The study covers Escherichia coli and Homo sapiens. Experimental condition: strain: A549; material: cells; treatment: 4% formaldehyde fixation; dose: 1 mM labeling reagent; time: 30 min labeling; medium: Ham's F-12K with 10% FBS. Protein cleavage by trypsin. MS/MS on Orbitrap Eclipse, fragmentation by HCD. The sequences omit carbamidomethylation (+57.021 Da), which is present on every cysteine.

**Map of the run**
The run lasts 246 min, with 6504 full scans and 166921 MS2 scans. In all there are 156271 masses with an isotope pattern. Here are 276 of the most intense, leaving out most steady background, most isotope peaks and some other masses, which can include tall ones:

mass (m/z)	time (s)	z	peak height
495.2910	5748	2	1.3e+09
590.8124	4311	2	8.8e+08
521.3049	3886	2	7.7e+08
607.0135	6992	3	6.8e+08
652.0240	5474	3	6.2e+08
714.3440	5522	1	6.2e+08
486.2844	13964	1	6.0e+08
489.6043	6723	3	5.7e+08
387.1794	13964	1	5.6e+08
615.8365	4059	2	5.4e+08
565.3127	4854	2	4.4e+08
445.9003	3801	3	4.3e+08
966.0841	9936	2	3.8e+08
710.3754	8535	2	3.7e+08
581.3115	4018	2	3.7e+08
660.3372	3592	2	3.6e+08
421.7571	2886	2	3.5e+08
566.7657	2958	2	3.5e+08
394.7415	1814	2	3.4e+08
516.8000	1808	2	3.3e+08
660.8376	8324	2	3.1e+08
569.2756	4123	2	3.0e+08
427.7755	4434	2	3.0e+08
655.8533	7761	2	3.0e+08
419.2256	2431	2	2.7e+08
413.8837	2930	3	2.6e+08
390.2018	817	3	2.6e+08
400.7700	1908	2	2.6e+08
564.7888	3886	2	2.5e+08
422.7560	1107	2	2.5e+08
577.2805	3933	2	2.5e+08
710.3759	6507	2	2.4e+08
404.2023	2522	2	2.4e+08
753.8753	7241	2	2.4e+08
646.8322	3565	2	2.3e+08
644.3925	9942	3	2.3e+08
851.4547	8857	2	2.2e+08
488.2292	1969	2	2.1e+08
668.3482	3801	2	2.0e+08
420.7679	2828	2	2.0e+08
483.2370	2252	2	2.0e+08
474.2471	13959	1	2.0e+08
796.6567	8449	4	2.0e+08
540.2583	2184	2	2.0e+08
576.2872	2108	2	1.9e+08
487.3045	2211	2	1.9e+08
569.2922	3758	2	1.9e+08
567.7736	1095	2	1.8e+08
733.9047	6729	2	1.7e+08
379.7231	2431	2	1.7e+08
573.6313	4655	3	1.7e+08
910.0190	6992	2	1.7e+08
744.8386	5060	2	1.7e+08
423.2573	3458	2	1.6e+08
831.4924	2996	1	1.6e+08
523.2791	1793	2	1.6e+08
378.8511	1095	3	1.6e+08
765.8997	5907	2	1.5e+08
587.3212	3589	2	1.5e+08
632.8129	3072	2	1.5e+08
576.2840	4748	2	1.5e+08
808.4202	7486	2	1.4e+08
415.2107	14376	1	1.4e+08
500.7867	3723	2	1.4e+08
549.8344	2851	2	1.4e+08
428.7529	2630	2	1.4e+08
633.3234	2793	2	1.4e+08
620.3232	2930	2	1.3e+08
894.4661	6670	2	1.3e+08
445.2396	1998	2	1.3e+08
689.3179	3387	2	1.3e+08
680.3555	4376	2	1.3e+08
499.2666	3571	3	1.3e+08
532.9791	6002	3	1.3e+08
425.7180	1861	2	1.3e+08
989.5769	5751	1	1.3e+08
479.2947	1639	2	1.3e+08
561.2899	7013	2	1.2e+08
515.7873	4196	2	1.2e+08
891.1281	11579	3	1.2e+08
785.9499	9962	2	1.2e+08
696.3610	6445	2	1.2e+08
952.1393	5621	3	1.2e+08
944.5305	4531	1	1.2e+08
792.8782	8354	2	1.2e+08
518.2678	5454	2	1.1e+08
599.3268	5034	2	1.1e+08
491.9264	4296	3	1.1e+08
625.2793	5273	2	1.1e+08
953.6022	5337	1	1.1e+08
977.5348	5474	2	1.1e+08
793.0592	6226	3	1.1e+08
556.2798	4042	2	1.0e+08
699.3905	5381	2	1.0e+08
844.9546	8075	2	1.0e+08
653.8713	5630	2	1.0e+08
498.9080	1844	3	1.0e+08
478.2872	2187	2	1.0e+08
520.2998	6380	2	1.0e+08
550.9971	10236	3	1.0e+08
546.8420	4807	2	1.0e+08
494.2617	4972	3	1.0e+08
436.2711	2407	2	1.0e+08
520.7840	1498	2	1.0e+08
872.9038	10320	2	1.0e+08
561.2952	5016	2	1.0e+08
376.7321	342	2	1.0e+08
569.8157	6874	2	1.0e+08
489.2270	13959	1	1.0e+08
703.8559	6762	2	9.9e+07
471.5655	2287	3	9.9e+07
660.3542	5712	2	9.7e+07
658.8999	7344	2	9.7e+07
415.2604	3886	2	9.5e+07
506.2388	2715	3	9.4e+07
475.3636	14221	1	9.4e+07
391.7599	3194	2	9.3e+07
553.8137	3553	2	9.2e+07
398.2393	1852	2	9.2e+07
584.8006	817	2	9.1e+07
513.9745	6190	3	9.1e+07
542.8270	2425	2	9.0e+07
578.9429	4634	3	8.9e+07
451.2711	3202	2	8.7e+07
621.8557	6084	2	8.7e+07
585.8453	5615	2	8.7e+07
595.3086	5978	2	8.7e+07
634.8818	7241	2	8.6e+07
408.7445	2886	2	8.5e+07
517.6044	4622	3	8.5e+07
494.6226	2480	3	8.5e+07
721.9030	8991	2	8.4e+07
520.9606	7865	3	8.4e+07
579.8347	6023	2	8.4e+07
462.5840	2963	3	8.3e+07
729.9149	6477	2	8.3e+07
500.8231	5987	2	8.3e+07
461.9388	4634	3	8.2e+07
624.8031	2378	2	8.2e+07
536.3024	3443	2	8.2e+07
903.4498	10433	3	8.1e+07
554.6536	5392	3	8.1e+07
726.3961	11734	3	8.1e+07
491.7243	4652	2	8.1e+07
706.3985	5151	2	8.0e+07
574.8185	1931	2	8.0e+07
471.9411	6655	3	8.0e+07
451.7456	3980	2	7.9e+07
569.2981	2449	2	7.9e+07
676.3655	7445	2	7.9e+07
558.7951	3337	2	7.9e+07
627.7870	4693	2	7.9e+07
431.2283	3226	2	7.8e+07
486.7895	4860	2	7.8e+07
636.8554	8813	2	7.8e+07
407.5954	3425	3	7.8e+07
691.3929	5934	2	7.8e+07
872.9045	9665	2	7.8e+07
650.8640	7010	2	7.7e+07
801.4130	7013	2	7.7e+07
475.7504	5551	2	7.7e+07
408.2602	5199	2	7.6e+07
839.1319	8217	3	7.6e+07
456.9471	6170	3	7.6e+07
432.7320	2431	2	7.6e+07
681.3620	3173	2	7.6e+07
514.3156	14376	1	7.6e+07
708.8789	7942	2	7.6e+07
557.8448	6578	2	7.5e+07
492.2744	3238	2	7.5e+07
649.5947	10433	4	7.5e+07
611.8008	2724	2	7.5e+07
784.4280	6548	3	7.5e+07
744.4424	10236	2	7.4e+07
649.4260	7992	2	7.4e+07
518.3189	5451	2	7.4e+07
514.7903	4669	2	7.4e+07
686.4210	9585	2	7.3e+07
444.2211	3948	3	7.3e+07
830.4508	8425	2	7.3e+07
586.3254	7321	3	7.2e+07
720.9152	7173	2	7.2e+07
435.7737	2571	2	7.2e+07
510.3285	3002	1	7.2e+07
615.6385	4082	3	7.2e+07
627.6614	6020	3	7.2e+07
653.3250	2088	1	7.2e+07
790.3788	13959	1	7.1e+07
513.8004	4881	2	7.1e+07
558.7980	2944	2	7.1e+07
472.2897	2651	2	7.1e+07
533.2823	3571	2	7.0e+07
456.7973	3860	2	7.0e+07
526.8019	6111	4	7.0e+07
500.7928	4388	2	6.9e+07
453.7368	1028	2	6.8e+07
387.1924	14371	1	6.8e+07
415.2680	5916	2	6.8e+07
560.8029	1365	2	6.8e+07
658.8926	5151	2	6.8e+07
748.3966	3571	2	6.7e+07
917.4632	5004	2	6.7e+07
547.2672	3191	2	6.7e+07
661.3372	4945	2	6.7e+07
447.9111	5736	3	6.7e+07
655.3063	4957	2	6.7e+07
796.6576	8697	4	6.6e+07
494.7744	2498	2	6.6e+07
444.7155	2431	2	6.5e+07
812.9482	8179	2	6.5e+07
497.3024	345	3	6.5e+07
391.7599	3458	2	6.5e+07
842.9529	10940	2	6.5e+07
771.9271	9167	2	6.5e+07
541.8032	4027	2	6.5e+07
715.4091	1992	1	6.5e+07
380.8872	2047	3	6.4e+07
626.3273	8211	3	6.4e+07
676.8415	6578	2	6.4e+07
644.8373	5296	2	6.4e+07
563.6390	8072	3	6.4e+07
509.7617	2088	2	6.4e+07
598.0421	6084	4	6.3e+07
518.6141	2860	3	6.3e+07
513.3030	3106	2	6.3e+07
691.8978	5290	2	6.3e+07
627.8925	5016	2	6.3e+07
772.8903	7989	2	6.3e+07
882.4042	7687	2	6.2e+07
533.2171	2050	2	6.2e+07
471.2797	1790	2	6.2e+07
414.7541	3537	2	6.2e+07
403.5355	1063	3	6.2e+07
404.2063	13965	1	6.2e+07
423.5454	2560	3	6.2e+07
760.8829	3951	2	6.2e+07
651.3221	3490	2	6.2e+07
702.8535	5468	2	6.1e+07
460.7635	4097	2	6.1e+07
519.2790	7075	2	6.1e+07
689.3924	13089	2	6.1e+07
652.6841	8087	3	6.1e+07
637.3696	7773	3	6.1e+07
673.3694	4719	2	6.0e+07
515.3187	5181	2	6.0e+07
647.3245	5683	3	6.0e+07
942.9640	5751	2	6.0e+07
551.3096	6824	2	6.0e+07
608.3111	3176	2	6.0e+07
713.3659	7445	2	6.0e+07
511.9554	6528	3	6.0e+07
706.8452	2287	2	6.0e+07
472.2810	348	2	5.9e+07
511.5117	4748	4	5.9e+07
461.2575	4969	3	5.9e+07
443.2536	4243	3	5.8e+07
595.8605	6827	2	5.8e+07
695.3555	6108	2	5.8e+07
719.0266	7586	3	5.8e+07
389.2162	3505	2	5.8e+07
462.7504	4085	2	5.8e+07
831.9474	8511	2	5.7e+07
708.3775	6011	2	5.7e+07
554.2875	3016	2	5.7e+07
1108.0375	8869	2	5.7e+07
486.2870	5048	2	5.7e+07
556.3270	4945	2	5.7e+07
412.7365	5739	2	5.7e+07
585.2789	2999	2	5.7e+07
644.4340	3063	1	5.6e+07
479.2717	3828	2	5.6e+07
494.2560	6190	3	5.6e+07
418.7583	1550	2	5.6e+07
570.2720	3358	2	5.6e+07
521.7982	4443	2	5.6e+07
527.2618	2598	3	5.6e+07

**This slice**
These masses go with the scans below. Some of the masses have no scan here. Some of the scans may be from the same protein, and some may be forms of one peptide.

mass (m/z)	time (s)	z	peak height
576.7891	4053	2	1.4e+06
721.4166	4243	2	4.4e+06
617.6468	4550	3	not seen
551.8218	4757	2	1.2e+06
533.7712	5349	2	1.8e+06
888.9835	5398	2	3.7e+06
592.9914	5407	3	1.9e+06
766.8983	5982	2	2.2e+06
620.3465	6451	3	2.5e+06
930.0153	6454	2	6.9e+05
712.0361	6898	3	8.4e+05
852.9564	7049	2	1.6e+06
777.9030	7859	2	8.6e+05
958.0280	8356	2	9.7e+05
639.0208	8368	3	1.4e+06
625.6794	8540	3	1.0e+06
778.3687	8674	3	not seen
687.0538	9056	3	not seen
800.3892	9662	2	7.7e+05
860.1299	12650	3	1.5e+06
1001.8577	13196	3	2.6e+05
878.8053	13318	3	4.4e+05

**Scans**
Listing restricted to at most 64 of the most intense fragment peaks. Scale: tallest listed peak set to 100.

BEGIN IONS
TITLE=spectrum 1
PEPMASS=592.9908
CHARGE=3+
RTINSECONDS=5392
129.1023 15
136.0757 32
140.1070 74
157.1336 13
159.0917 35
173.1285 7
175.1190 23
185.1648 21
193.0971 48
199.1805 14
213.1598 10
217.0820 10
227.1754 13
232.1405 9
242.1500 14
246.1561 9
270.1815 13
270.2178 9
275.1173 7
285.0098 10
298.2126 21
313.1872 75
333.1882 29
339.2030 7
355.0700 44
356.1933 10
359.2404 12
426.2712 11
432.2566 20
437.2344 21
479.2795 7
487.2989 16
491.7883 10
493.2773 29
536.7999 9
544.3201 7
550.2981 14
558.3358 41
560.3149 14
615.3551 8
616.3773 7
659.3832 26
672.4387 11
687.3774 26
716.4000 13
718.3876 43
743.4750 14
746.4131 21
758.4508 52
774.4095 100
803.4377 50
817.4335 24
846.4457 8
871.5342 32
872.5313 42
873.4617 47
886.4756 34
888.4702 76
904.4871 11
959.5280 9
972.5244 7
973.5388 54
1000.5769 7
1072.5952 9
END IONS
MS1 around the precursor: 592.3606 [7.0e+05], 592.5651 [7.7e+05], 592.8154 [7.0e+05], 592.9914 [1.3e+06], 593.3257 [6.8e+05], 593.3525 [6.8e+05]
Sequence: GPGPK[+56.0262]GPVGTVSEAQLAR (0.55) / something unlisted (0.45)
Fragment matches: {"175.1190": "y1 +R", "246.1561": "y2 +A", "359.2404": "y3 +L", "487.2989": "y4 +Q", "558.3358": "y5 +A", "687.3774": "y6 +E", "774.4095": "y7 +S", "493.2773": "b5", "550.2981": "b6 +G", "746.4131": "b8 +PV", "803.4377": "b9 +G", "904.4871": "b10 +T", "886.4756": "b10-H2O", "313.1872": "int AQL", "339.2030": "int GPK[+56.0262]"}

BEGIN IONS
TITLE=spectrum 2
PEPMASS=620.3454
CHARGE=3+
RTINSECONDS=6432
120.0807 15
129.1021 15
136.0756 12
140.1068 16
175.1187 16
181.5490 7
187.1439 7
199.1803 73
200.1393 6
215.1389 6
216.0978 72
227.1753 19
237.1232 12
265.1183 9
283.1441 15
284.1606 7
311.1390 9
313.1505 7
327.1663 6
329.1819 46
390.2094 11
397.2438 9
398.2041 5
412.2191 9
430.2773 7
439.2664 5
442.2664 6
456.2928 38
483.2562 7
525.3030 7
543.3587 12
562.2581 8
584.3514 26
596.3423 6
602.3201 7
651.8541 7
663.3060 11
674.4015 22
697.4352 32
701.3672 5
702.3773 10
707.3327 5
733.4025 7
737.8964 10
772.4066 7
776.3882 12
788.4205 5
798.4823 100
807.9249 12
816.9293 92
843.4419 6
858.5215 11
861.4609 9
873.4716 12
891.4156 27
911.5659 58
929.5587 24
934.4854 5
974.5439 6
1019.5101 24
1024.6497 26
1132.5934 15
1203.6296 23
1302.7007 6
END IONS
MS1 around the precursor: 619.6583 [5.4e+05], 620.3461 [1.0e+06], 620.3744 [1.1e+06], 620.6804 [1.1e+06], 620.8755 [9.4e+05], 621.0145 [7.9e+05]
Sequence: LIGTATVALKDLTGDQSR (0.99)
Fragment matches: {"175.1187": "y1 +R", "390.2094": "y3 +QS", "562.2581": "y5 +GD", "663.3060": "y6 +T", "776.3882": "y7 +L", "891.4156": "y8 +D", "1019.5101": "y9 +K", "1132.5934": "y10 +L", "1203.6296": "y11 +A", "602.3201": "y11 2+", "1302.7007": "y12 +V", "651.8541": "y12 2+", "702.3773": "y13 2+ +T", "737.8964": "y14 2+ +A", "788.4205": "y15 2+ +T", "816.9293": "y16 2+ +G", "873.4716": "y17 2+ +I", "227.1753": "b2 +LI", "807.9249": "y16-H2O 2+", "199.1803": "a2"}
Probable co-eluting peptide: TNLLTLQPALR, 2+, precursor 620.37. Ions: b2 216.0978, b3 329.1819, b4 442.2664, y4 456.2928, y5 584.3514, y6 697.4352, y7 798.4823, y8 911.5659, y9 1024.6497

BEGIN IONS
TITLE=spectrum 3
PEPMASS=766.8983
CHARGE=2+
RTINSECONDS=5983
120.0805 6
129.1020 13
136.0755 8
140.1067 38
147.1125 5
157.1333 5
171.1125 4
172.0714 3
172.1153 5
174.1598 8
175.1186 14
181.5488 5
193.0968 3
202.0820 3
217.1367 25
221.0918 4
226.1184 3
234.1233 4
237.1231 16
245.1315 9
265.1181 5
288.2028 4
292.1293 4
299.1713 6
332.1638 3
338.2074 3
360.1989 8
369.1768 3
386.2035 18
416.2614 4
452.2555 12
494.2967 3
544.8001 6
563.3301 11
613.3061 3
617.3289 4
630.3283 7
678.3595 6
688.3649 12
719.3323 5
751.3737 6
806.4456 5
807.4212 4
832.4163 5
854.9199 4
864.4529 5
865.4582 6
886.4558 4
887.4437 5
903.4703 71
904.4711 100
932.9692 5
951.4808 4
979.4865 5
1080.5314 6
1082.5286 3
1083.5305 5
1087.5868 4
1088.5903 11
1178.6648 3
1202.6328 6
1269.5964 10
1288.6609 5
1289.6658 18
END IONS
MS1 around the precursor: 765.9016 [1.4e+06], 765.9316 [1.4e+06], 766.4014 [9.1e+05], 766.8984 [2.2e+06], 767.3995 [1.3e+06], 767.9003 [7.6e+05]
Sequence: MLSNK[+56.0262]PQDFQIR (0.90)
Fragment matches: {"175.1186": "y1 +R", "288.2028": "y2 +I", "416.2614": "y3 +Q", "563.3301": "y4 +F", "678.3595": "y5 +D", "903.4703": "y7 +PQ", "1087.5868": "y8 +K[+56.0262]", "1288.6609": "y10 +SN", "245.1315": "b2 +ML", "332.1638": "b3 +S", "630.3283": "b5 +NK[+56.0262]", "613.3061": "b5-NH3", "217.1367": "a2", "386.2035": "int SNK[+56.0262]", "120.0805": "imm(F)"}

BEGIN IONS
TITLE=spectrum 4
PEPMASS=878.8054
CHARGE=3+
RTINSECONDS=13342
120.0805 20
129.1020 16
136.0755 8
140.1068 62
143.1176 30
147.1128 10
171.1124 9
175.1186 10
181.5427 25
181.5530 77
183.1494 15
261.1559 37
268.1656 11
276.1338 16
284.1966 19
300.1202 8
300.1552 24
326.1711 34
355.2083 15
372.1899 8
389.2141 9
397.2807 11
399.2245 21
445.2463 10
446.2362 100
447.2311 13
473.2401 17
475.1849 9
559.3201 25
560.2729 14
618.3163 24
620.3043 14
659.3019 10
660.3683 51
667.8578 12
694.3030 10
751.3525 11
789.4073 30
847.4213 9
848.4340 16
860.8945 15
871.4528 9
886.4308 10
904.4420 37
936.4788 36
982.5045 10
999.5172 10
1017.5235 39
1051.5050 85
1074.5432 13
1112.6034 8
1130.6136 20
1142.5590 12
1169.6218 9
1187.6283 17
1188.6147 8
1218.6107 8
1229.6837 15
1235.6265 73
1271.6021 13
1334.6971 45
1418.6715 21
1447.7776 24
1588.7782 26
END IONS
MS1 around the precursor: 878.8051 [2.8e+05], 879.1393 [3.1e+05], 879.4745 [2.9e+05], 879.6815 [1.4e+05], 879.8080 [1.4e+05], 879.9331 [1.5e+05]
Sequence: GIPLDFSSSLGIIVK[+56.0262]DFETIGQNK (0.90)
Fragment matches: {"147.1128": "y1 +K", "261.1559": "y2 +N", "389.2141": "y3 +Q", "446.2362": "y4 +G", "559.3201": "y5 +I", "660.3683": "y6 +T", "789.4073": "y7 +E", "936.4788": "y8 +F", "1051.5050": "y9 +D", "1235.6265": "y10 +K[+56.0262]", "618.3163": "y10 2+", "1334.6971": "y11 +V", "667.8578": "y11 2+", "1447.7776": "y12 +I", "171.1124": "b2 +GI", "268.1656": "b3 +P", "904.4420": "b9", "1017.5235": "b10 +L", "1074.5432": "b11 +G", "1187.6283": "b12 +I", "129.1020": "y1-H2O", "372.1899": "y3-NH3", "1218.6107": "y10-NH3", "886.4308": "b9-H2O", "999.5172": "b10-H2O", "1169.6218": "b12-H2O", "143.1176": "a2", "284.1966": "int VK[+56.0262]", "300.1552": "int K[+56.0262]D", "326.1711": "int PLD", "397.2807": "int IVK[+56.0262]", "399.2245": "int VK[+56.0262]D", "473.2401": "int PLDF", "560.2729": "int PLDFS", "120.0805": "imm(F)"}

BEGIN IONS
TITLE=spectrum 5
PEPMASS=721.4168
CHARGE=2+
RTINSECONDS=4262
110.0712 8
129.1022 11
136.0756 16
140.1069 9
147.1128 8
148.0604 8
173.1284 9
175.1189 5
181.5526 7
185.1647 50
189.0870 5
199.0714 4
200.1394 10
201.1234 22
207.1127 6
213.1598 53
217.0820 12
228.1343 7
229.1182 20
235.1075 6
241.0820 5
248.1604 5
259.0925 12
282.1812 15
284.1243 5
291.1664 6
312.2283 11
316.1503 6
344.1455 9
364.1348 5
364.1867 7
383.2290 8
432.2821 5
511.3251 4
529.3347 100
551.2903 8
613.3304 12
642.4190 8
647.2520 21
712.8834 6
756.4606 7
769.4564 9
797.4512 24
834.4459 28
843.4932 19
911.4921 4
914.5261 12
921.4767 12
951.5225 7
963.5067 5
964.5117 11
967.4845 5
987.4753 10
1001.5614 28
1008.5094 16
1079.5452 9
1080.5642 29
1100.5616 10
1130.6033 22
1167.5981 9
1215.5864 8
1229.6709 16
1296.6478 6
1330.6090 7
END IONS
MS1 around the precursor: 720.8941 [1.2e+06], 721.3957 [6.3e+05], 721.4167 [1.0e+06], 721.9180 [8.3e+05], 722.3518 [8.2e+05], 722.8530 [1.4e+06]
Sequence: VIVESASNIPK[+56.0262]TK (0.90)
Fragment matches: {"147.1128": "y1 +K", "248.1604": "y2 +T", "432.2821": "y3 +K[+56.0262]", "529.3347": "y4 +P", "642.4190": "y5 +I", "756.4606": "y6 +N", "843.4932": "y7 +S", "914.5261": "y8 +A", "1001.5614": "y9 +S", "1130.6033": "y10 +E", "1229.6709": "y11 +V", "213.1598": "b2 +VI", "312.2283": "b3 +V", "129.1022": "y1-H2O", "511.3251": "y4-H2O", "185.1647": "a2", "189.0870": "int ES-CO", "199.0714": "int ES-H2O", "200.1394": "int NI-CO", "201.1234": "int VE-CO", "217.0820": "int ES", "228.1343": "int NI", "229.1182": "int VE", "282.1812": "int PK[+56.0262]", "316.1503": "int VES", "383.2290": "int PK[+56.0262]T"}

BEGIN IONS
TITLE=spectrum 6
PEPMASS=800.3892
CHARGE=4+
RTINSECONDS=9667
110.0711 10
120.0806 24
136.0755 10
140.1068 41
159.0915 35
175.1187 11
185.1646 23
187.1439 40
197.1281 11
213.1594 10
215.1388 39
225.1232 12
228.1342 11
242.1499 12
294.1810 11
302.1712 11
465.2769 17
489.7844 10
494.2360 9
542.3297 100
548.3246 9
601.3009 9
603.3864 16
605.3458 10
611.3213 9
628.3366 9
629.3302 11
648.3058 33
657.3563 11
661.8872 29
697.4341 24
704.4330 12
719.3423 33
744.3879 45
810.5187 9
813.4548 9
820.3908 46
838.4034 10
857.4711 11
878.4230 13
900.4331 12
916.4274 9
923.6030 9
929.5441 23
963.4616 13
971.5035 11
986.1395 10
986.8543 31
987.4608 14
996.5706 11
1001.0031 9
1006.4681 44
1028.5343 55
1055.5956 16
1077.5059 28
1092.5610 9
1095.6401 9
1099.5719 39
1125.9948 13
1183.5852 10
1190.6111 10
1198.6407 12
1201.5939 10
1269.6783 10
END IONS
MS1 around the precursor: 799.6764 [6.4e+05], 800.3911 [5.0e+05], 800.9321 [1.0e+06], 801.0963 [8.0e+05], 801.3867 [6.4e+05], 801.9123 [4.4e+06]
Sequence: ELDFWQEGWRLEHENPSDPQTPLVFK as its M+1 isotope (0.60) / something unlisted (0.40)
Fragment matches: {"294.1810": "y2 +FK", "197.1281": "y3 2+ +V", "603.3864": "y5 +PL", "704.4330": "y6 +T", "929.5441": "y8 +PQ", "465.2769": "y8 2+", "225.1232": "b2-H2O", "1125.9948": "b18-H2O 2+", "215.1388": "a2", "110.0711": "imm(H)", "120.0806": "imm(F)", "159.0915": "imm(W)"}

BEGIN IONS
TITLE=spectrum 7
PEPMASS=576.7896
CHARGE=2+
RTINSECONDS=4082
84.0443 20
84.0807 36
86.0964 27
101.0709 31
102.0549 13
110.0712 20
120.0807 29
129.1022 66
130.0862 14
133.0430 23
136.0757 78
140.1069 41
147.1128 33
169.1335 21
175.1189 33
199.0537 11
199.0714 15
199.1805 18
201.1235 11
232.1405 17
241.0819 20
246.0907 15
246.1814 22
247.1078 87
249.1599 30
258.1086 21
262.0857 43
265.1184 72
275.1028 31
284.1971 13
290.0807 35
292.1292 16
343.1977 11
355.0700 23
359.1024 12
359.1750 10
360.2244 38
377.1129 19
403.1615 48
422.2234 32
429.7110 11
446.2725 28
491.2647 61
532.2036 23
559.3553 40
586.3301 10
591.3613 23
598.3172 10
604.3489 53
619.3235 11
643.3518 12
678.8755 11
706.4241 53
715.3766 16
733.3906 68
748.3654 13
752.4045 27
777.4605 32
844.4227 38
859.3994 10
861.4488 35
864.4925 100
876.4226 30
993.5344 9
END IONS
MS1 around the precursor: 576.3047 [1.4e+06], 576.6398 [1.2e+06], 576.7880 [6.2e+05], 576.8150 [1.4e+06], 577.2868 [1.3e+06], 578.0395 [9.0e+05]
Sequence: YIQEAEMLR (0.90)
Fragment matches: {"175.1189": "y1 +R", "619.3235": "y5", "748.3654": "y6 +E", "876.4226": "y7 +Q", "859.3994": "y7-NH3", "429.7110": "y7-H2O 2+", "249.1599": "a2", "84.0443": "imm(E-H2O)", "86.0964": "imm(L/I)", "101.0709": "imm(Q)", "102.0549": "imm(E)", "136.0757": "imm(Y)"}

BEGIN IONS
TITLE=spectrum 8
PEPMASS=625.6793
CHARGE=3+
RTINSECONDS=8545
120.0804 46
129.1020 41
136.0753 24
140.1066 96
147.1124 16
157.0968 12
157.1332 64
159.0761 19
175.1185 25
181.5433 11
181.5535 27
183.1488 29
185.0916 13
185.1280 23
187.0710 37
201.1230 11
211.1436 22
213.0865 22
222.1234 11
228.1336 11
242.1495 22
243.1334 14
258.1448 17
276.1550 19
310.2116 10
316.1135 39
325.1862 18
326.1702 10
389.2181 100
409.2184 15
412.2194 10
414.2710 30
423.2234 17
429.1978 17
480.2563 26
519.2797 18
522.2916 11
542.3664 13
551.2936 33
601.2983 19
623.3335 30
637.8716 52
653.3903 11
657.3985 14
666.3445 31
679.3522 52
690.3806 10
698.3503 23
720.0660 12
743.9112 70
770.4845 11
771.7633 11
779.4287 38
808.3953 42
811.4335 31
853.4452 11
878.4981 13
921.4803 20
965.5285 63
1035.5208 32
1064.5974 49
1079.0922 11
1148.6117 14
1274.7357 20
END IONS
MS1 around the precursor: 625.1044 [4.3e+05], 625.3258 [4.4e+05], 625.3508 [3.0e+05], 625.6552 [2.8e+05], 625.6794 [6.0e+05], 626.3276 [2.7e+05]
Sequence: FGK[+56.0262]PDPIVSVIFKDEK (0.80) / something unlisted (0.20)
Fragment matches: {"147.1124": "y1 +K", "276.1550": "y2 +E", "519.2797": "y4 +KD", "666.3445": "y5 +F", "779.4287": "y6 +I", "878.4981": "y7 +V", "965.5285": "y8 +S", "1064.5974": "y9 +V", "1274.7357": "y11 +PI", "637.8716": "y11 2+", "743.9112": "y13 2+ +PD", "389.2181": "b3 +FGK[+56.0262]", "601.2983": "b5 +PD", "698.3503": "b6 +P", "811.4335": "b7 +I", "129.1020": "y1-H2O", "258.1448": "y2-H2O", "310.2116": "int PIV", "326.1702": "int DPI", "423.2234": "int PDPI", "522.2916": "int PDPIV", "120.0804": "imm(F)"}

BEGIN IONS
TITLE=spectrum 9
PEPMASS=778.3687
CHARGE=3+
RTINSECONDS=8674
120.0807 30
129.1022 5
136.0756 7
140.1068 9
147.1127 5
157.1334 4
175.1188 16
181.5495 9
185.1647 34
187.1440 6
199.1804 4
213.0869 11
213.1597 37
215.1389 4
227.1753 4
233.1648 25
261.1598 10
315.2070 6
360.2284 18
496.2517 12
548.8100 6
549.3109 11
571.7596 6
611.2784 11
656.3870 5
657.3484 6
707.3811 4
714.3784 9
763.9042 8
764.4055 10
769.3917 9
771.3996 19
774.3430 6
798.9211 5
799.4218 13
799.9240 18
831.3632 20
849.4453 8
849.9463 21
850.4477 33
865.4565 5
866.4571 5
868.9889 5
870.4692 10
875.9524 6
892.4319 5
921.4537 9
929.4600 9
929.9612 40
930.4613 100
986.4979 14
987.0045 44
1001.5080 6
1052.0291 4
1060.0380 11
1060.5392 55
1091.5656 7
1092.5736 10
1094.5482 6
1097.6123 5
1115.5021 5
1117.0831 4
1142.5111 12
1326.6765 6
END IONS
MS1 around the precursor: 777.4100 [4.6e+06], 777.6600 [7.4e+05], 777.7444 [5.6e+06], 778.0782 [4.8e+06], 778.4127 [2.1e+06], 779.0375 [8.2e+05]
Sequence: ALIESGLGTDFSPDVGYN[+0.9840]GYTR (0.90)
Fragment matches: {"175.1188": "y1 +R", "496.2517": "y4 +GYT", "611.2784": "y5 +N[+0.9840]", "774.3430": "y6 +Y", "831.3632": "y7 +G", "1142.5111": "y10 +PDV", "571.7596": "y10 2+", "157.1334": "a2", "120.0807": "imm(F)", "136.0756": "imm(Y)"}

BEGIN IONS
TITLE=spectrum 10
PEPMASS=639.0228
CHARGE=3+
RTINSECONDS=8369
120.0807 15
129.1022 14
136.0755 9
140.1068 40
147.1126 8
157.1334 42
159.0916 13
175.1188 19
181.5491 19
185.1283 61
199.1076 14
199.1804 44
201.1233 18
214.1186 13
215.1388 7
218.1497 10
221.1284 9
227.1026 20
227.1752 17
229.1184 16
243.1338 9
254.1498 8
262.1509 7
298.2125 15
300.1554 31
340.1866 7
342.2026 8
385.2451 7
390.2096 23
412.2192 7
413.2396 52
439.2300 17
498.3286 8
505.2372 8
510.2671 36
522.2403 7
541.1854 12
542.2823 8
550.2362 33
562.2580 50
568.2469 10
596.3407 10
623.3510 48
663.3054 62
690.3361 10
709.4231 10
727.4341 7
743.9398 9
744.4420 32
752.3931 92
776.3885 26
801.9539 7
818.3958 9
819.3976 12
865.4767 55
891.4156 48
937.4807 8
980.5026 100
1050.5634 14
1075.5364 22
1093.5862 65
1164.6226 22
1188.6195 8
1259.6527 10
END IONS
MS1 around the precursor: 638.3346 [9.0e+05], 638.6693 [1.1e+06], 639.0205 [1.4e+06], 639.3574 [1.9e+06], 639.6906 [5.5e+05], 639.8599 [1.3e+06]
Relative to scan 2, this peptide measures about 56.03 Da heavier. Recurring here: that scan's b2, y1, y3, y5, y6, y7 and y8. Moved by the same mass: that scan's y9 to 1075.5364, y10 to 1188.6195, y11 to 1259.6527.
Sequence: LIGTATVALK[+56.0262]DLTGDQSR (0.90)
Fragment matches: {"175.1188": "y1 +R", "262.1509": "y2 +S", "390.2096": "y3 +Q", "505.2372": "y4 +D", "562.2580": "y5 +G", "663.3054": "y6 +T", "776.3885": "y7 +L", "891.4156": "y8 +D", "1075.5364": "y9 +K[+56.0262]", "1188.6195": "y10 +L", "1259.6527": "y11 +A", "227.1752": "b2 +LI", "385.2451": "b4 +GT", "727.4341": "b8", "709.4231": "b8-H2O", "199.1804": "a2", "413.2396": "int LK[+56.0262]D"}

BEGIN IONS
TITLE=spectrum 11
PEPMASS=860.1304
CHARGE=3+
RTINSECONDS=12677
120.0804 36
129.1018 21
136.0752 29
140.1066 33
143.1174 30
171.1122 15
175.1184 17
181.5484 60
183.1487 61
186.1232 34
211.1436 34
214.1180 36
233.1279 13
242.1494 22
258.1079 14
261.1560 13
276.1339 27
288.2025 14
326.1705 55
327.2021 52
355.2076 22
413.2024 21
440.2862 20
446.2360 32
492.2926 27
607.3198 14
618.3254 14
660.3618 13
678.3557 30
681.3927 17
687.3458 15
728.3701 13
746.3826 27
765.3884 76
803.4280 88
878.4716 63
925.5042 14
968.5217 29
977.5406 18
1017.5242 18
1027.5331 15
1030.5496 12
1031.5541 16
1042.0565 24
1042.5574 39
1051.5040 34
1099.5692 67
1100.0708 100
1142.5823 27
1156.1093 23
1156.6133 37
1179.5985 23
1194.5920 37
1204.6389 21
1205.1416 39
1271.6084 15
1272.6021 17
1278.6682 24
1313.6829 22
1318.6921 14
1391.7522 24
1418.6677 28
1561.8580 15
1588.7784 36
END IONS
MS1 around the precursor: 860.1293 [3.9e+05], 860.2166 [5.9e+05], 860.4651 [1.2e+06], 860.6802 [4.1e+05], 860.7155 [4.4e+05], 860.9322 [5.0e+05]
Compared with scan 4, this peptide measures about 56.03 Da lighter. The peaks in common include scan 4's b2, b10, y2, y4, y6 and y9. Moved by the same mass: that scan's y10 to 1179.5985, y11 to 1278.6682, y12 to 1391.7522.
Sequence: GIPLDFSSSLGIIVKDFETIGQNK (0.99)
Fragment matches: {"261.1560": "y2 +NK", "446.2360": "y4 +GQ", "660.3618": "y6 +TI", "1051.5040": "y9 +DFE", "1179.5985": "y10 +K", "1278.6682": "y11 +V", "1391.7522": "y12 +I", "1561.8580": "y14 +GI", "968.5217": "y18 2+", "1042.0565": "y19 2+ +F", "1099.5692": "y20 2+ +D", "1156.1093": "y21 2+ +L", "1204.6389": "y22 2+ +P", "803.4280": "y22 3+", "171.1122": "b2 +GI", "1017.5242": "b10", "129.1018": "y1-H2O", "143.1174": "a2", "326.1705": "int PLD", "120.0804": "imm(F)", "1042.5574": "y19 2+ M+1", "1100.0708": "y20 2+ M+1", "1156.6133": "y21 2+ M+1", "1205.1416": "y22 2+ M+1"}
Probable co-eluting peptide: NVLITSALPYVNNVPHLGNIIGCVLSADVFAR, 4+, precursor 859.97. Ions: y1 175.1184, b2 214.1180, b3 327.2021, b4 440.2862, y4 492.2926, y5 607.3198, y6 678.3557, y7 765.3884, y8 878.4716, y9 977.5406, y11 1194.5920

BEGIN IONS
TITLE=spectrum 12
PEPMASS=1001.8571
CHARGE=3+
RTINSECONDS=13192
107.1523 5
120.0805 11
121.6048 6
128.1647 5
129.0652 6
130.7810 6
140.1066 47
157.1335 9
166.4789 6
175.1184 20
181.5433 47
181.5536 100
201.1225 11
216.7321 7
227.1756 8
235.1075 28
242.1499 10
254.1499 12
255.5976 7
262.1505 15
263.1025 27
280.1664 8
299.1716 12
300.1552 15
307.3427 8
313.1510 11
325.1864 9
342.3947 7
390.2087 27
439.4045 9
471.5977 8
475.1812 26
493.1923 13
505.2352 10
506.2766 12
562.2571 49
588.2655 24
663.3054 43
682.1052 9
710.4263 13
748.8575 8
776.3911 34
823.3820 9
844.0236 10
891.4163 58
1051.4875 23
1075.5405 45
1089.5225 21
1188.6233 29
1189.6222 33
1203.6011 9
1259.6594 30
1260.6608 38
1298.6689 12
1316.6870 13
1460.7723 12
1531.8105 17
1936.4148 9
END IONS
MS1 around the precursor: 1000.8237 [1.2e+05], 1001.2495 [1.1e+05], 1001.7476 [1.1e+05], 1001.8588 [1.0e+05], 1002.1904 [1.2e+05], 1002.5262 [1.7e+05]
Against scan 10, this peptide measures about 1088.50 Da heavier. Shared peaks include scan 10's y3, y4, y5, y7, y8, y9, y10 and y11.
Sequence: DFETIGQNK[+56.0262]LIGTATVALK[+56.0262]DLTGDQSR (0.90)
Fragment matches: {"175.1184": "y1 +R", "262.1505": "y2 +S", "390.2087": "y3 +Q", "505.2352": "y4 +D", "562.2571": "y5 +G", "776.3911": "y7 +LT", "891.4163": "y8 +D", "1075.5405": "y9 +K[+56.0262]", "1188.6233": "y10 +L", "1259.6594": "y11 +A", "263.1025": "b2 +DF", "493.1923": "b4 +ET", "663.3054": "b6 +IG", "1089.5225": "b9 +QNK[+56.0262]", "475.1812": "b4-H2O", "588.2655": "b5-H2O", "1298.6689": "b11-NH3", "235.1075": "a2", "201.1225": "int TV", "227.1756": "int LI", "299.1716": "int NK[+56.0262]", "300.1552": "int K[+56.0262]D", "120.0805": "imm(F)", "1189.6222": "y10 M+1", "1260.6608": "y11 M+1"}

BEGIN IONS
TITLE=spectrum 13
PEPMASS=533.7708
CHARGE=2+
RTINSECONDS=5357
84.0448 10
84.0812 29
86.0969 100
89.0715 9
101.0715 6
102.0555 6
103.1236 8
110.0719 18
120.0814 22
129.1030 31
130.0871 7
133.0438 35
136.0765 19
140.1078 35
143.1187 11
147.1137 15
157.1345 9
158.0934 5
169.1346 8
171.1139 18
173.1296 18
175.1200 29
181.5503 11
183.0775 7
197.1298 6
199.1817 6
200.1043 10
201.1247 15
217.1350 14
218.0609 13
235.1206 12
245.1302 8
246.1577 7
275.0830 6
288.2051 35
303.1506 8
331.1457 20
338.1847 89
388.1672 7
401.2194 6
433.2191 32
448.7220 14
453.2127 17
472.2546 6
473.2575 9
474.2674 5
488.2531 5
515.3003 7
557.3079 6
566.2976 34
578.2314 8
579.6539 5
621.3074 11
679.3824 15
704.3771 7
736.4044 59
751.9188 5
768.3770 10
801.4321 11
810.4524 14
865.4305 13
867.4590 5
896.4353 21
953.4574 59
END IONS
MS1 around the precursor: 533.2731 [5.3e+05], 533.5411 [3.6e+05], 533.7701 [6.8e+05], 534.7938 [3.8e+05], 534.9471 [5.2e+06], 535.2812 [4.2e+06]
Sequence: LGCGLLDYR (0.99)
Fragment matches: {"175.1200": "y1 +R", "338.1847": "y2 +Y", "453.2127": "y3 +D", "566.2976": "y4 +L", "679.3824": "y5 +L", "736.4044": "y6 +G", "896.4353": "y7 +C", "448.7220": "y7 2+", "953.4574": "y8 +G", "171.1139": "b2 +LG", "331.1457": "b3 +C", "388.1672": "b4 +G", "158.0934": "y1-NH3", "143.1187": "a2", "303.1506": "a3", "218.0609": "int GC", "275.0830": "int GCG", "86.0969": "imm(L/I)", "133.0438": "imm(C(cam))", "136.0765": "imm(Y)"}

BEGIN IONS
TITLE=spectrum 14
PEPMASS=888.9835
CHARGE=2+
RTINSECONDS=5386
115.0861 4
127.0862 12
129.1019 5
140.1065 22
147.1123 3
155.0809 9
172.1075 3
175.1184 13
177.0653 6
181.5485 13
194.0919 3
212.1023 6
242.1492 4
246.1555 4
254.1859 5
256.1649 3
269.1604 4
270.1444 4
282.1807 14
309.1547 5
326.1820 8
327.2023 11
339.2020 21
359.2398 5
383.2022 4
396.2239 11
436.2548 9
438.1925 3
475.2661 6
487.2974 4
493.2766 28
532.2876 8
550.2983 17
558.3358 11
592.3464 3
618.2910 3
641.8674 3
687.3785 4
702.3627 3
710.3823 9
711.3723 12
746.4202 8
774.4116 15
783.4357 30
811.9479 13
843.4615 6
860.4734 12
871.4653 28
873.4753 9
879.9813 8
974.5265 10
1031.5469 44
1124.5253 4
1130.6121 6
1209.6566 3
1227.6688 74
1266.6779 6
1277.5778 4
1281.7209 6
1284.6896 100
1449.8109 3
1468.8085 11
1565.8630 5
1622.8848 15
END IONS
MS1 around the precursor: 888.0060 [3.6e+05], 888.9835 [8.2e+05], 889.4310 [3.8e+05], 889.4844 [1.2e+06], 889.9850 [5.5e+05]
Sequence: GPGPK[+56.0262]GPVGTVSEAQLAR (0.90)
Fragment matches: {"175.1184": "y1 +R", "246.1555": "y2 +A", "359.2398": "y3 +L", "487.2974": "y4 +Q", "558.3358": "y5 +A", "687.3785": "y6 +E", "774.4116": "y7 +S", "873.4753": "y8 +V", "974.5265": "y9 +T", "1031.5469": "y10 +G", "1130.6121": "y11 +V", "1227.6688": "y12 +P", "1284.6896": "y13 +G", "1468.8085": "y14 +K[+56.0262]", "1565.8630": "y15 +P", "783.4357": "y15 2+", "1622.8848": "y16 +G", "811.9479": "y16 2+", "860.4734": "y17 2+ +P", "155.0809": "b2 +GP", "212.1023": "b3 +G", "309.1547": "b4 +P", "493.2766": "b5 +K[+56.0262]", "550.2983": "b6 +G", "746.4202": "b8 +PV", "1209.6566": "y12-H2O", "1266.6779": "y13-H2O", "194.0919": "b3-H2O", "475.2661": "b5-H2O", "532.2876": "b6-H2O", "127.0862": "a2", "879.9813": "p-H2O 2+", "242.1492": "int K[+56.0262]G", "254.1859": "int PK[+56.0262]-CO", "282.1807": "int PK[+56.0262]", "339.2020": "int GPK[+56.0262]", "396.2239": "int GPK[+56.0262]G", "436.2548": "int PGPK[+56.0262]", "592.3464": "int PK[+56.0262]GPVG"}

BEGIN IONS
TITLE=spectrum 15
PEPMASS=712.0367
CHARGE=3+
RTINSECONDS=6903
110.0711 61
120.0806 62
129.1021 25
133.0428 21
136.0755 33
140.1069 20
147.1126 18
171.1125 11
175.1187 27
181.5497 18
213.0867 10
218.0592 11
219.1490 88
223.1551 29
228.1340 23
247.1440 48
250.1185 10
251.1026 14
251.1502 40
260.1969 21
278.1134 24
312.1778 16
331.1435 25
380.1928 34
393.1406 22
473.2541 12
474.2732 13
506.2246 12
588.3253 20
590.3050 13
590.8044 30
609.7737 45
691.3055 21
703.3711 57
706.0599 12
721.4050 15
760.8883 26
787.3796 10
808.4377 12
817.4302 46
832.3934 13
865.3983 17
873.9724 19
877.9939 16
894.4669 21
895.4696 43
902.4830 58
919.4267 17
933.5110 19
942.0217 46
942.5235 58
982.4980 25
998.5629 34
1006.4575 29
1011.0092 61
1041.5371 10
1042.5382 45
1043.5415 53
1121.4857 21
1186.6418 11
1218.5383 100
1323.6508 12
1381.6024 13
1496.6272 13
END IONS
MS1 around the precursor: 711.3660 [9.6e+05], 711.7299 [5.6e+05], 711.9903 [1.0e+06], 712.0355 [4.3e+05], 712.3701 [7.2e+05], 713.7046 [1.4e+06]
Against scan 13, the neutral mass is about 1067.56 Da heavier. The peaks in common include that scan's b2 and b3. Shifted by that mass, divided by the ion's charge: that scan's y7 2+ to 982.4980 (y16 2+ here).
Sequence: LGCGLLDYREQAQQIELK (0.99)
Fragment matches: {"147.1126": "y1 +K", "260.1969": "y2 +L", "703.3711": "y11 2+", "760.8883": "y12 2+ +D", "817.4302": "y13 2+ +L", "873.9724": "y14 2+ +L", "902.4830": "y15 2+ +G", "982.4980": "y16 2+ +C", "1011.0092": "y17 2+ +G", "171.1125": "b2 +LG", "331.1435": "b3 +C", "129.1021": "y1-H2O", "133.0428": "imm(C(cam))", "136.0755": "imm(Y)"}

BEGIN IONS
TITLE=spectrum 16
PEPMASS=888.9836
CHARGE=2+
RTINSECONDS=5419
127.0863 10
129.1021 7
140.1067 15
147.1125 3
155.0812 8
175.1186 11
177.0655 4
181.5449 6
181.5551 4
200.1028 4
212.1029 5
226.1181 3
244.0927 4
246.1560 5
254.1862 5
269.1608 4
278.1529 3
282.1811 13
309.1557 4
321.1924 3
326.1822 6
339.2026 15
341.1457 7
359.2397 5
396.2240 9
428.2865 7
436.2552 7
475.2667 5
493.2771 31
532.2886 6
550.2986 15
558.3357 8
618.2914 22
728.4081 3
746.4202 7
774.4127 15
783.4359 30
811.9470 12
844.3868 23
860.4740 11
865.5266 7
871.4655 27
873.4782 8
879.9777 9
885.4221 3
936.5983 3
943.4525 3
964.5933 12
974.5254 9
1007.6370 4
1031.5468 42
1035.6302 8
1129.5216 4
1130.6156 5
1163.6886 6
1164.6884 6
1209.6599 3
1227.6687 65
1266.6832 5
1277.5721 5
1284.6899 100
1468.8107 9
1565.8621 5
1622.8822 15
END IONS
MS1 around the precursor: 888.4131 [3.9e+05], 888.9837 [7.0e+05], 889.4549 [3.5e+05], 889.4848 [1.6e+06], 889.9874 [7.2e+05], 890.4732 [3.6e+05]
The same precursor as scan 14. Recurring here: scan 14's y12, y13, y14, y15, y15 2+, y16, y16 2+ and y17 2+.
Sequence: GPGPK[+56.0262]GPVGTVSEAQLAR (0.90)
Fragment matches: {"175.1186": "y1 +R", "246.1560": "y2 +A", "359.2397": "y3 +L", "558.3357": "y5 +AQ", "774.4127": "y7 +SE", "873.4782": "y8 +V", "974.5254": "y9 +T", "1031.5468": "y10 +G", "1130.6156": "y11 +V", "1227.6687": "y12 +P", "1284.6899": "y13 +G", "1468.8107": "y14 +K[+56.0262]", "1565.8621": "y15 +P", "783.4359": "y15 2+", "1622.8822": "y16 +G", "811.9470": "y16 2+", "860.4740": "y17 2+ +P", "155.0812": "b2 +GP", "212.1029": "b3 +G", "309.1557": "b4 +P", "493.2771": "b5 +K[+56.0262]", "550.2986": "b6 +G", "746.4202": "b8 +PV", "1209.6599": "y12-H2O", "1266.6832": "y13-H2O", "475.2667": "b5-H2O", "532.2886": "b6-H2O", "728.4081": "b8-H2O", "127.0863": "a2", "879.9777": "p-H2O 2+", "200.1028": "int AQ", "254.1862": "int PK[+56.0262]-CO", "282.1811": "int PK[+56.0262]", "339.2026": "int GPK[+56.0262]", "396.2240": "int GPK[+56.0262]G", "436.2552": "int PGPK[+56.0262]"}

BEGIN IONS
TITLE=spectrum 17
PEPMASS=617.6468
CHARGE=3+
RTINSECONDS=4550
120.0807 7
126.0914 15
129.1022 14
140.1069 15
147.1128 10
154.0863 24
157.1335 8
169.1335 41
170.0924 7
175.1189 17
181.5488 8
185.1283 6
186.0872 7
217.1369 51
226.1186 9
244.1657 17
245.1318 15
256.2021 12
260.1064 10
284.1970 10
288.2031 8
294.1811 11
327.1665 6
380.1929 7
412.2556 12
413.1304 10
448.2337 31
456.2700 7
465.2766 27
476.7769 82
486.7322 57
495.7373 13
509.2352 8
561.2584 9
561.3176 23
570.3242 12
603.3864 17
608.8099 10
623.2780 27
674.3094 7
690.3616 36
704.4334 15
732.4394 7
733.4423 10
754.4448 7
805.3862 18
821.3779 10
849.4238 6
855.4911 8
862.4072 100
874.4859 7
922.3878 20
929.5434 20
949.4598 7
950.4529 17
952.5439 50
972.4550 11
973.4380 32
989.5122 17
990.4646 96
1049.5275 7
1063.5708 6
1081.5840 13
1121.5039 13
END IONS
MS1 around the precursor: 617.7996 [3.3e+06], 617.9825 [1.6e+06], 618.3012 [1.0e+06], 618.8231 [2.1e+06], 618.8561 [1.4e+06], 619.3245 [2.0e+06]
Sequence: LEHENPSDPQTPLVFK (0.90)
Fragment matches: {"147.1128": "y1 +K", "294.1811": "y2 +F", "603.3864": "y5 +PLV", "704.4334": "y6 +T", "929.5434": "y8 +PQ", "465.2766": "y8 2+", "380.1929": "b3 +LEH", "509.2352": "b4 +E", "623.2780": "b5 +N", "922.3878": "b8 +PSD", "129.1022": "y1-H2O", "456.2700": "y8-H2O 2+", "120.0807": "imm(F)"}

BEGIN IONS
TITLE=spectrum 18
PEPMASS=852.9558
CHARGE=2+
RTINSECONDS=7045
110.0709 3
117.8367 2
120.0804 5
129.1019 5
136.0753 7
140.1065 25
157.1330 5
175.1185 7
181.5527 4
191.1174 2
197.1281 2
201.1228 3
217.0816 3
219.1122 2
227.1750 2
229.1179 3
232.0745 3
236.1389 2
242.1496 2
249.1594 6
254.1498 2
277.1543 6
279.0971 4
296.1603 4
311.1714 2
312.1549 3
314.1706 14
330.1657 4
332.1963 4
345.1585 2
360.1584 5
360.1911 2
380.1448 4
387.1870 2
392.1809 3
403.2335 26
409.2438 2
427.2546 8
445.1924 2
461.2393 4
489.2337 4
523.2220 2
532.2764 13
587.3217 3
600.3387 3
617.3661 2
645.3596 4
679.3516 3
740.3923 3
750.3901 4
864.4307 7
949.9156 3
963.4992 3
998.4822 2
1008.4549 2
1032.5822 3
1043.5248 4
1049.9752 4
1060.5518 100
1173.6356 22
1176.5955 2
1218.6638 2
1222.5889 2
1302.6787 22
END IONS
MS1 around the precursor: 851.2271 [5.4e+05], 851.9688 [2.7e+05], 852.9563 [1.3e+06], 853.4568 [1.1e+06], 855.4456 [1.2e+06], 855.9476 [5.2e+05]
Sequence: AFK[+56.0262]ELPVNAQNYVR (0.90)
Fragment matches: {"175.1185": "y1 +R", "679.3516": "y5", "750.3901": "y6 +A", "864.4307": "y7 +N", "963.4992": "y8 +V", "1060.5518": "y9 +P", "1173.6356": "y10 +L", "587.3217": "y10 2+", "1302.6787": "y11 +E", "219.1122": "b2 +AF", "403.2335": "b3 +K[+56.0262]", "532.2764": "b4 +E", "645.3596": "b5 +L", "1043.5248": "y9-NH3", "191.1174": "a2", "617.3661": "a5", "197.1281": "int PV", "296.1603": "int K[+56.0262]E-H2O", "311.1714": "int PVN", "314.1706": "int K[+56.0262]E", "332.1963": "int FK[+56.0262]", "409.2438": "int K[+56.0262]EL-H2O", "427.2546": "int K[+56.0262]EL", "461.2393": "int FK[+56.0262]E", "120.0804": "imm(F)", "136.0753": "imm(Y)"}

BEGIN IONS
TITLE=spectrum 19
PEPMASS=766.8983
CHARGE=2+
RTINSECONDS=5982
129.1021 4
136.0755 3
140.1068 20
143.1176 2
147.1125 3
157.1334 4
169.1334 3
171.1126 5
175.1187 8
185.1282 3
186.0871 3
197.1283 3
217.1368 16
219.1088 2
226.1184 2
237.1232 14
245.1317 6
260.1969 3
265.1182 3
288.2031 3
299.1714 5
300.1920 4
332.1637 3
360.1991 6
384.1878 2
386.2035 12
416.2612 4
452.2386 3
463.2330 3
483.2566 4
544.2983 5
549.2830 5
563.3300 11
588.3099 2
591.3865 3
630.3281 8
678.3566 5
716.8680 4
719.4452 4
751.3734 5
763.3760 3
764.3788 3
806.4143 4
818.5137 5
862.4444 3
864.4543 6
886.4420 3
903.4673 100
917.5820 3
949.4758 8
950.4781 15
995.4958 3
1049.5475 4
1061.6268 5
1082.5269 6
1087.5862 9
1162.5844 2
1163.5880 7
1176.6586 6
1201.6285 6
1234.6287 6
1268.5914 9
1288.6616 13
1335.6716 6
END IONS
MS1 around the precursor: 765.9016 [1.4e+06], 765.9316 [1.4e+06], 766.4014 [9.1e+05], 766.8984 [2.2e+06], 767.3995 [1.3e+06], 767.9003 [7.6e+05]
The same precursor as scan 3 and at about the same time. Recurring here: scan 3's y1, y2, y3, y4, y5, y7, y8 and y10.
Sequence: MLSNK[+56.0262]PQDFQIR (0.90)
Fragment matches: {"175.1187": "y1 +R", "288.2031": "y2 +I", "416.2612": "y3 +Q", "563.3300": "y4 +F", "678.3566": "y5 +D", "806.4143": "y6 +Q", "903.4673": "y7 +P", "452.2386": "y7 2+", "1087.5862": "y8 +K[+56.0262]", "544.2983": "y8 2+", "1201.6285": "y9 +N", "1288.6616": "y10 +S", "245.1317": "b2 +ML", "332.1637": "b3 +S", "630.3281": "b5 +NK[+56.0262]", "886.4420": "y7-NH3", "217.1368": "a2", "226.1184": "int PQ", "299.1714": "int NK[+56.0262]", "386.2035": "int SNK[+56.0262]", "483.2566": "int SNK[+56.0262]P"}

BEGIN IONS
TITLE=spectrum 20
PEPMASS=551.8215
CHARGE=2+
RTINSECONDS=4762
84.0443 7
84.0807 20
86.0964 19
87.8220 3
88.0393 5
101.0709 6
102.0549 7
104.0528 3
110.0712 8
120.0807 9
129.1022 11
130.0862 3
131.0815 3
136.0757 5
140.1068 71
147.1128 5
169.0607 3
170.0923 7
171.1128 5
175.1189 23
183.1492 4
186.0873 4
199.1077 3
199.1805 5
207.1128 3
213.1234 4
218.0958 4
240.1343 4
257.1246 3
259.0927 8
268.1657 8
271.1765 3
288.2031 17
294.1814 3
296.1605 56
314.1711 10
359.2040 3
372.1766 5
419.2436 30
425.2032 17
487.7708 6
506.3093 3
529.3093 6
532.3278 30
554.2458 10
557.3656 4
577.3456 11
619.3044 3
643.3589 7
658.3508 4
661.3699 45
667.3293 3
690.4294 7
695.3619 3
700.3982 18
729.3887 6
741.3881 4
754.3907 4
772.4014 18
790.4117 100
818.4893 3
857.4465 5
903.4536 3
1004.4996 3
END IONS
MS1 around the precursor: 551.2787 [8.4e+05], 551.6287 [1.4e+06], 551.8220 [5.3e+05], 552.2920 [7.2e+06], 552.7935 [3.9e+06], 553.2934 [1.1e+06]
Sequence: LGNQLAK[+56.0262]FR (0.40) / something unlisted (0.60)
Fragment matches: {"175.1189": "y1 +R", "506.3093": "y3 +K[+56.0262]F", "577.3456": "y4 +A", "690.4294": "y5 +L", "818.4893": "y6 +Q", "171.1128": "b2 +LG", "84.0443": "imm(Q-NH3)", "86.0964": "imm(L/I)", "101.0709": "imm(Q)", "120.0807": "imm(F)"}

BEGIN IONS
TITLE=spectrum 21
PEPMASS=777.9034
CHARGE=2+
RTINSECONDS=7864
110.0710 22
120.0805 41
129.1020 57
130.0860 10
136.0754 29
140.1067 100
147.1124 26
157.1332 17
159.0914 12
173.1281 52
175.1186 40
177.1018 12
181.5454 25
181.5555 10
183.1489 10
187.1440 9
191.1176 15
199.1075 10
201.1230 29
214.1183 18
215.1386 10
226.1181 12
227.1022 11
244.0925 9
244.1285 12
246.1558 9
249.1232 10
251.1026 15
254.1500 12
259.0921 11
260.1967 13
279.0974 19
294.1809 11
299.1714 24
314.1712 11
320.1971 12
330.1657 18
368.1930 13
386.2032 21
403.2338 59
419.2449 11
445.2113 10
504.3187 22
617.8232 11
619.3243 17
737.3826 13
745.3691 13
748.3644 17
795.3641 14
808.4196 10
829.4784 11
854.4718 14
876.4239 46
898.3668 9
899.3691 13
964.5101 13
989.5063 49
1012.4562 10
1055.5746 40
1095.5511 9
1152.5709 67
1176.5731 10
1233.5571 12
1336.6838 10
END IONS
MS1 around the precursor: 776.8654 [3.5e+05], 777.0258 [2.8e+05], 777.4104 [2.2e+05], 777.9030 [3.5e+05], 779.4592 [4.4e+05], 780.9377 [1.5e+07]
Compared with scan 7, the neutral mass is about 402.23 Da heavier. The peaks in common include scan 7's y1, y5, y6 and y7.
Sequence: AFK[+56.0262]YIQEAEMLR (0.90)
Fragment matches: {"175.1186": "y1 +R", "419.2449": "y3 +ML", "619.3243": "y5 +AE", "748.3644": "y6 +E", "876.4239": "y7 +Q", "989.5063": "y8 +I", "1152.5709": "y9 +Y", "1336.6838": "y10 +K[+56.0262]", "403.2338": "b3 +AFK[+56.0262]", "386.2032": "b3-NH3", "191.1176": "a2", "445.2113": "int AEML", "120.0805": "imm(F)", "136.0754": "imm(Y)"}

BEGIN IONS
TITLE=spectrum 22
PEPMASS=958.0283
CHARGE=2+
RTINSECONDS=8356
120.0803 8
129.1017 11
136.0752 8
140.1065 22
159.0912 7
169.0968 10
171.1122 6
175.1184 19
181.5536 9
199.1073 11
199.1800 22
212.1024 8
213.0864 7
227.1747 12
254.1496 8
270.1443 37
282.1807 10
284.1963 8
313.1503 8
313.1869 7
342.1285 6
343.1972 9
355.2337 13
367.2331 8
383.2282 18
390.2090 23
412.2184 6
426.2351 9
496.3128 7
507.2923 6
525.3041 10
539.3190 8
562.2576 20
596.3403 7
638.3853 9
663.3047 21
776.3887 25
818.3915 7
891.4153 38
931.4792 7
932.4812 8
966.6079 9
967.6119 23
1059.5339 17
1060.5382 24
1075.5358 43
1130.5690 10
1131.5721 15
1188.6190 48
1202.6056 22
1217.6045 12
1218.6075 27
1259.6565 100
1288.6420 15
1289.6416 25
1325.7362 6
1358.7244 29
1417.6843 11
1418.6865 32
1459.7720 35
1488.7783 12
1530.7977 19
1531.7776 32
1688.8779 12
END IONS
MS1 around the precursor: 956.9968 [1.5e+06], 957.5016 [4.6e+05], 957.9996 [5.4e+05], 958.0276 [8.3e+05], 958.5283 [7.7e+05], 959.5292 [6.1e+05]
Same neutral mass as scan 10, at another charge and at about the same time. Shared peaks include that scan's y3, y5, y6, y7, y8, y9, y10 and y11.
Sequence: LIGTATVALK[+56.0262]DLTGDQSR (0.90)
Fragment matches: {"175.1184": "y1 +R", "390.2090": "y3 +QS", "562.2576": "y5 +GD", "663.3047": "y6 +T", "776.3887": "y7 +L", "891.4153": "y8 +D", "1075.5358": "y9 +K[+56.0262]", "1188.6190": "y10 +L", "1259.6565": "y11 +A", "1358.7244": "y12 +V", "1459.7720": "y13 +T", "1530.7977": "y14 +A", "1688.8779": "y16 +GT", "227.1747": "b2 +LI", "284.1963": "b3 +G", "367.2331": "b4-H2O", "539.3190": "b6-H2O", "638.3853": "b7-H2O", "199.1800": "a2", "171.1122": "int IG", "343.1972": "int IGTA"}

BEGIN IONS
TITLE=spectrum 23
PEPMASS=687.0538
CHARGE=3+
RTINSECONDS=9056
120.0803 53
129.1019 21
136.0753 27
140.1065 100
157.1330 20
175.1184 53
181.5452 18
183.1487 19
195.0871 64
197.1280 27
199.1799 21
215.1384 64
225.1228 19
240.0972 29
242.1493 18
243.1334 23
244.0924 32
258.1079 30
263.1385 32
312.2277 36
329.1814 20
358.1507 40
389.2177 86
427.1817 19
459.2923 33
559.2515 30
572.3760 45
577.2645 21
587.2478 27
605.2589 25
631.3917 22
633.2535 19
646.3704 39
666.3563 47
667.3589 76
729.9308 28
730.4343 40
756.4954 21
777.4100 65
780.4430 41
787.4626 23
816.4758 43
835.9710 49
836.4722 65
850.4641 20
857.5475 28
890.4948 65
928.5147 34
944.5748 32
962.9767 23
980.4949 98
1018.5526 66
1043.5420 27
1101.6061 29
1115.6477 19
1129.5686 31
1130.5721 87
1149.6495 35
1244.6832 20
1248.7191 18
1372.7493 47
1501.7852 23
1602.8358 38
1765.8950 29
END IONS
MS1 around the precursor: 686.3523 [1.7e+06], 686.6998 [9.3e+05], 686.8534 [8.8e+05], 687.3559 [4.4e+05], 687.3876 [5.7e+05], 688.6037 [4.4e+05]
Sequence: FGK[+56.0262]PDPIVSVIFKDEK[+56.0262]K (0.30) / FGK[+56.0262]PDPIVSVIFK[+56.0262]DEKK (0.05) / something unlisted (0.65)
The fragments leave the site open.
Fragment matches, assuming the first: {"850.4641": "y6", "1149.6495": "y9 +SVI", "1248.7191": "y10 +V", "729.9308": "y12 2+ +PI", "835.9710": "y14 2+ +PD", "389.2177": "b3 +FGK[+56.0262]", "129.1019": "y1-H2O", "120.0803": "imm(F)", "730.4343": "y12 2+ M+1", "836.4722": "y14 2+ M+1"}

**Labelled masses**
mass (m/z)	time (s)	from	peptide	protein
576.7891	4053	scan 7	YIQEAEMLR	CSTF1
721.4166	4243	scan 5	VIVESASNIPK[+56.0262]TK	MYOF
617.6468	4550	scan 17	LEHENPSDPQTPLVFK	PITRM1
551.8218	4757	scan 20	LGNQLAK[+56.0262]FR (only a guess)	PITRM1, if the peptide is right
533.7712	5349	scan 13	LGCGLLDYR	PITRM1
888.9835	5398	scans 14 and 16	GPGPK[+56.0262]GPVGTVSEAQLAR	MYOF
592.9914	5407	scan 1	GPGPK[+56.0262]GPVGTVSEAQLAR (uncertain)	MYOF, if the peptide is right
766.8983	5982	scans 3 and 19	MLSNK[+56.0262]PQDFQIR	MYOF
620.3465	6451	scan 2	LIGTATVALKDLTGDQSR	MYOF
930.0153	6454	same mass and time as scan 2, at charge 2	LIGTATVALKDLTGDQSR	MYOF
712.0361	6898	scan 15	LGCGLLDYREQAQQIELK	PITRM1
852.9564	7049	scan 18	AFK[+56.0262]ELPVNAQNYVR	ADSS2
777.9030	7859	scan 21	AFK[+56.0262]YIQEAEMLR	CSTF1
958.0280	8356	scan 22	LIGTATVALK[+56.0262]DLTGDQSR	MYOF
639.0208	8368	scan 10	LIGTATVALK[+56.0262]DLTGDQSR	MYOF
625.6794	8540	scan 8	FGK[+56.0262]PDPIVSVIFKDEK (uncertain)	MYOF, if the peptide is right
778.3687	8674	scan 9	ALIESGLGTDFSPDVGYN[+0.9840]GYTR	PITRM1
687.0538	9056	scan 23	FGK[+56.0262]PDPIVSVIFKDEK[+56.0262]K (only a guess)	MYOF, if the peptide is right
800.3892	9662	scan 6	ELDFWQEGWRLEHENPSDPQTPLVFK as its M+1 isotope (uncertain)	PITRM1, if the peptide is right
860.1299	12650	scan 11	GIPLDFSSSLGIIVKDFETIGQNK	MYOF
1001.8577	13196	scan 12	DFETIGQNK[+56.0262]LIGTATVALK[+56.0262]DLTGDQSR	MYOF
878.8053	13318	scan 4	GIPLDFSSSLGIIVK[+56.0262]DFETIGQNK	MYOF

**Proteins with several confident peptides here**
- Scans 2, 3, 4, 5, 10, 11, 12, 14, 16, 19 and 22: 6 peptides of Myoferlin (MYOF, Q9NZM1). These scans cover residues 4-16, 56-97, 163-180 and 191-202 of its 2061 residues. Scans 1, 8 and 23 may belong here too.
- Scans 7 and 21: 2 peptides of Cleavage stimulation factor subunit 1 (CSTF1, Q05048). These scans cover residues 210-221 of its 431 residues.
- Scans 9, 13, 15 and 17: 4 peptides of Presequence protease, mitochondrial (PITRM1, Q5JRX3). These scans cover residues 184-199, 364-385 and 625-642 of its 1037 residues. Scans 6 and 20 may belong here too.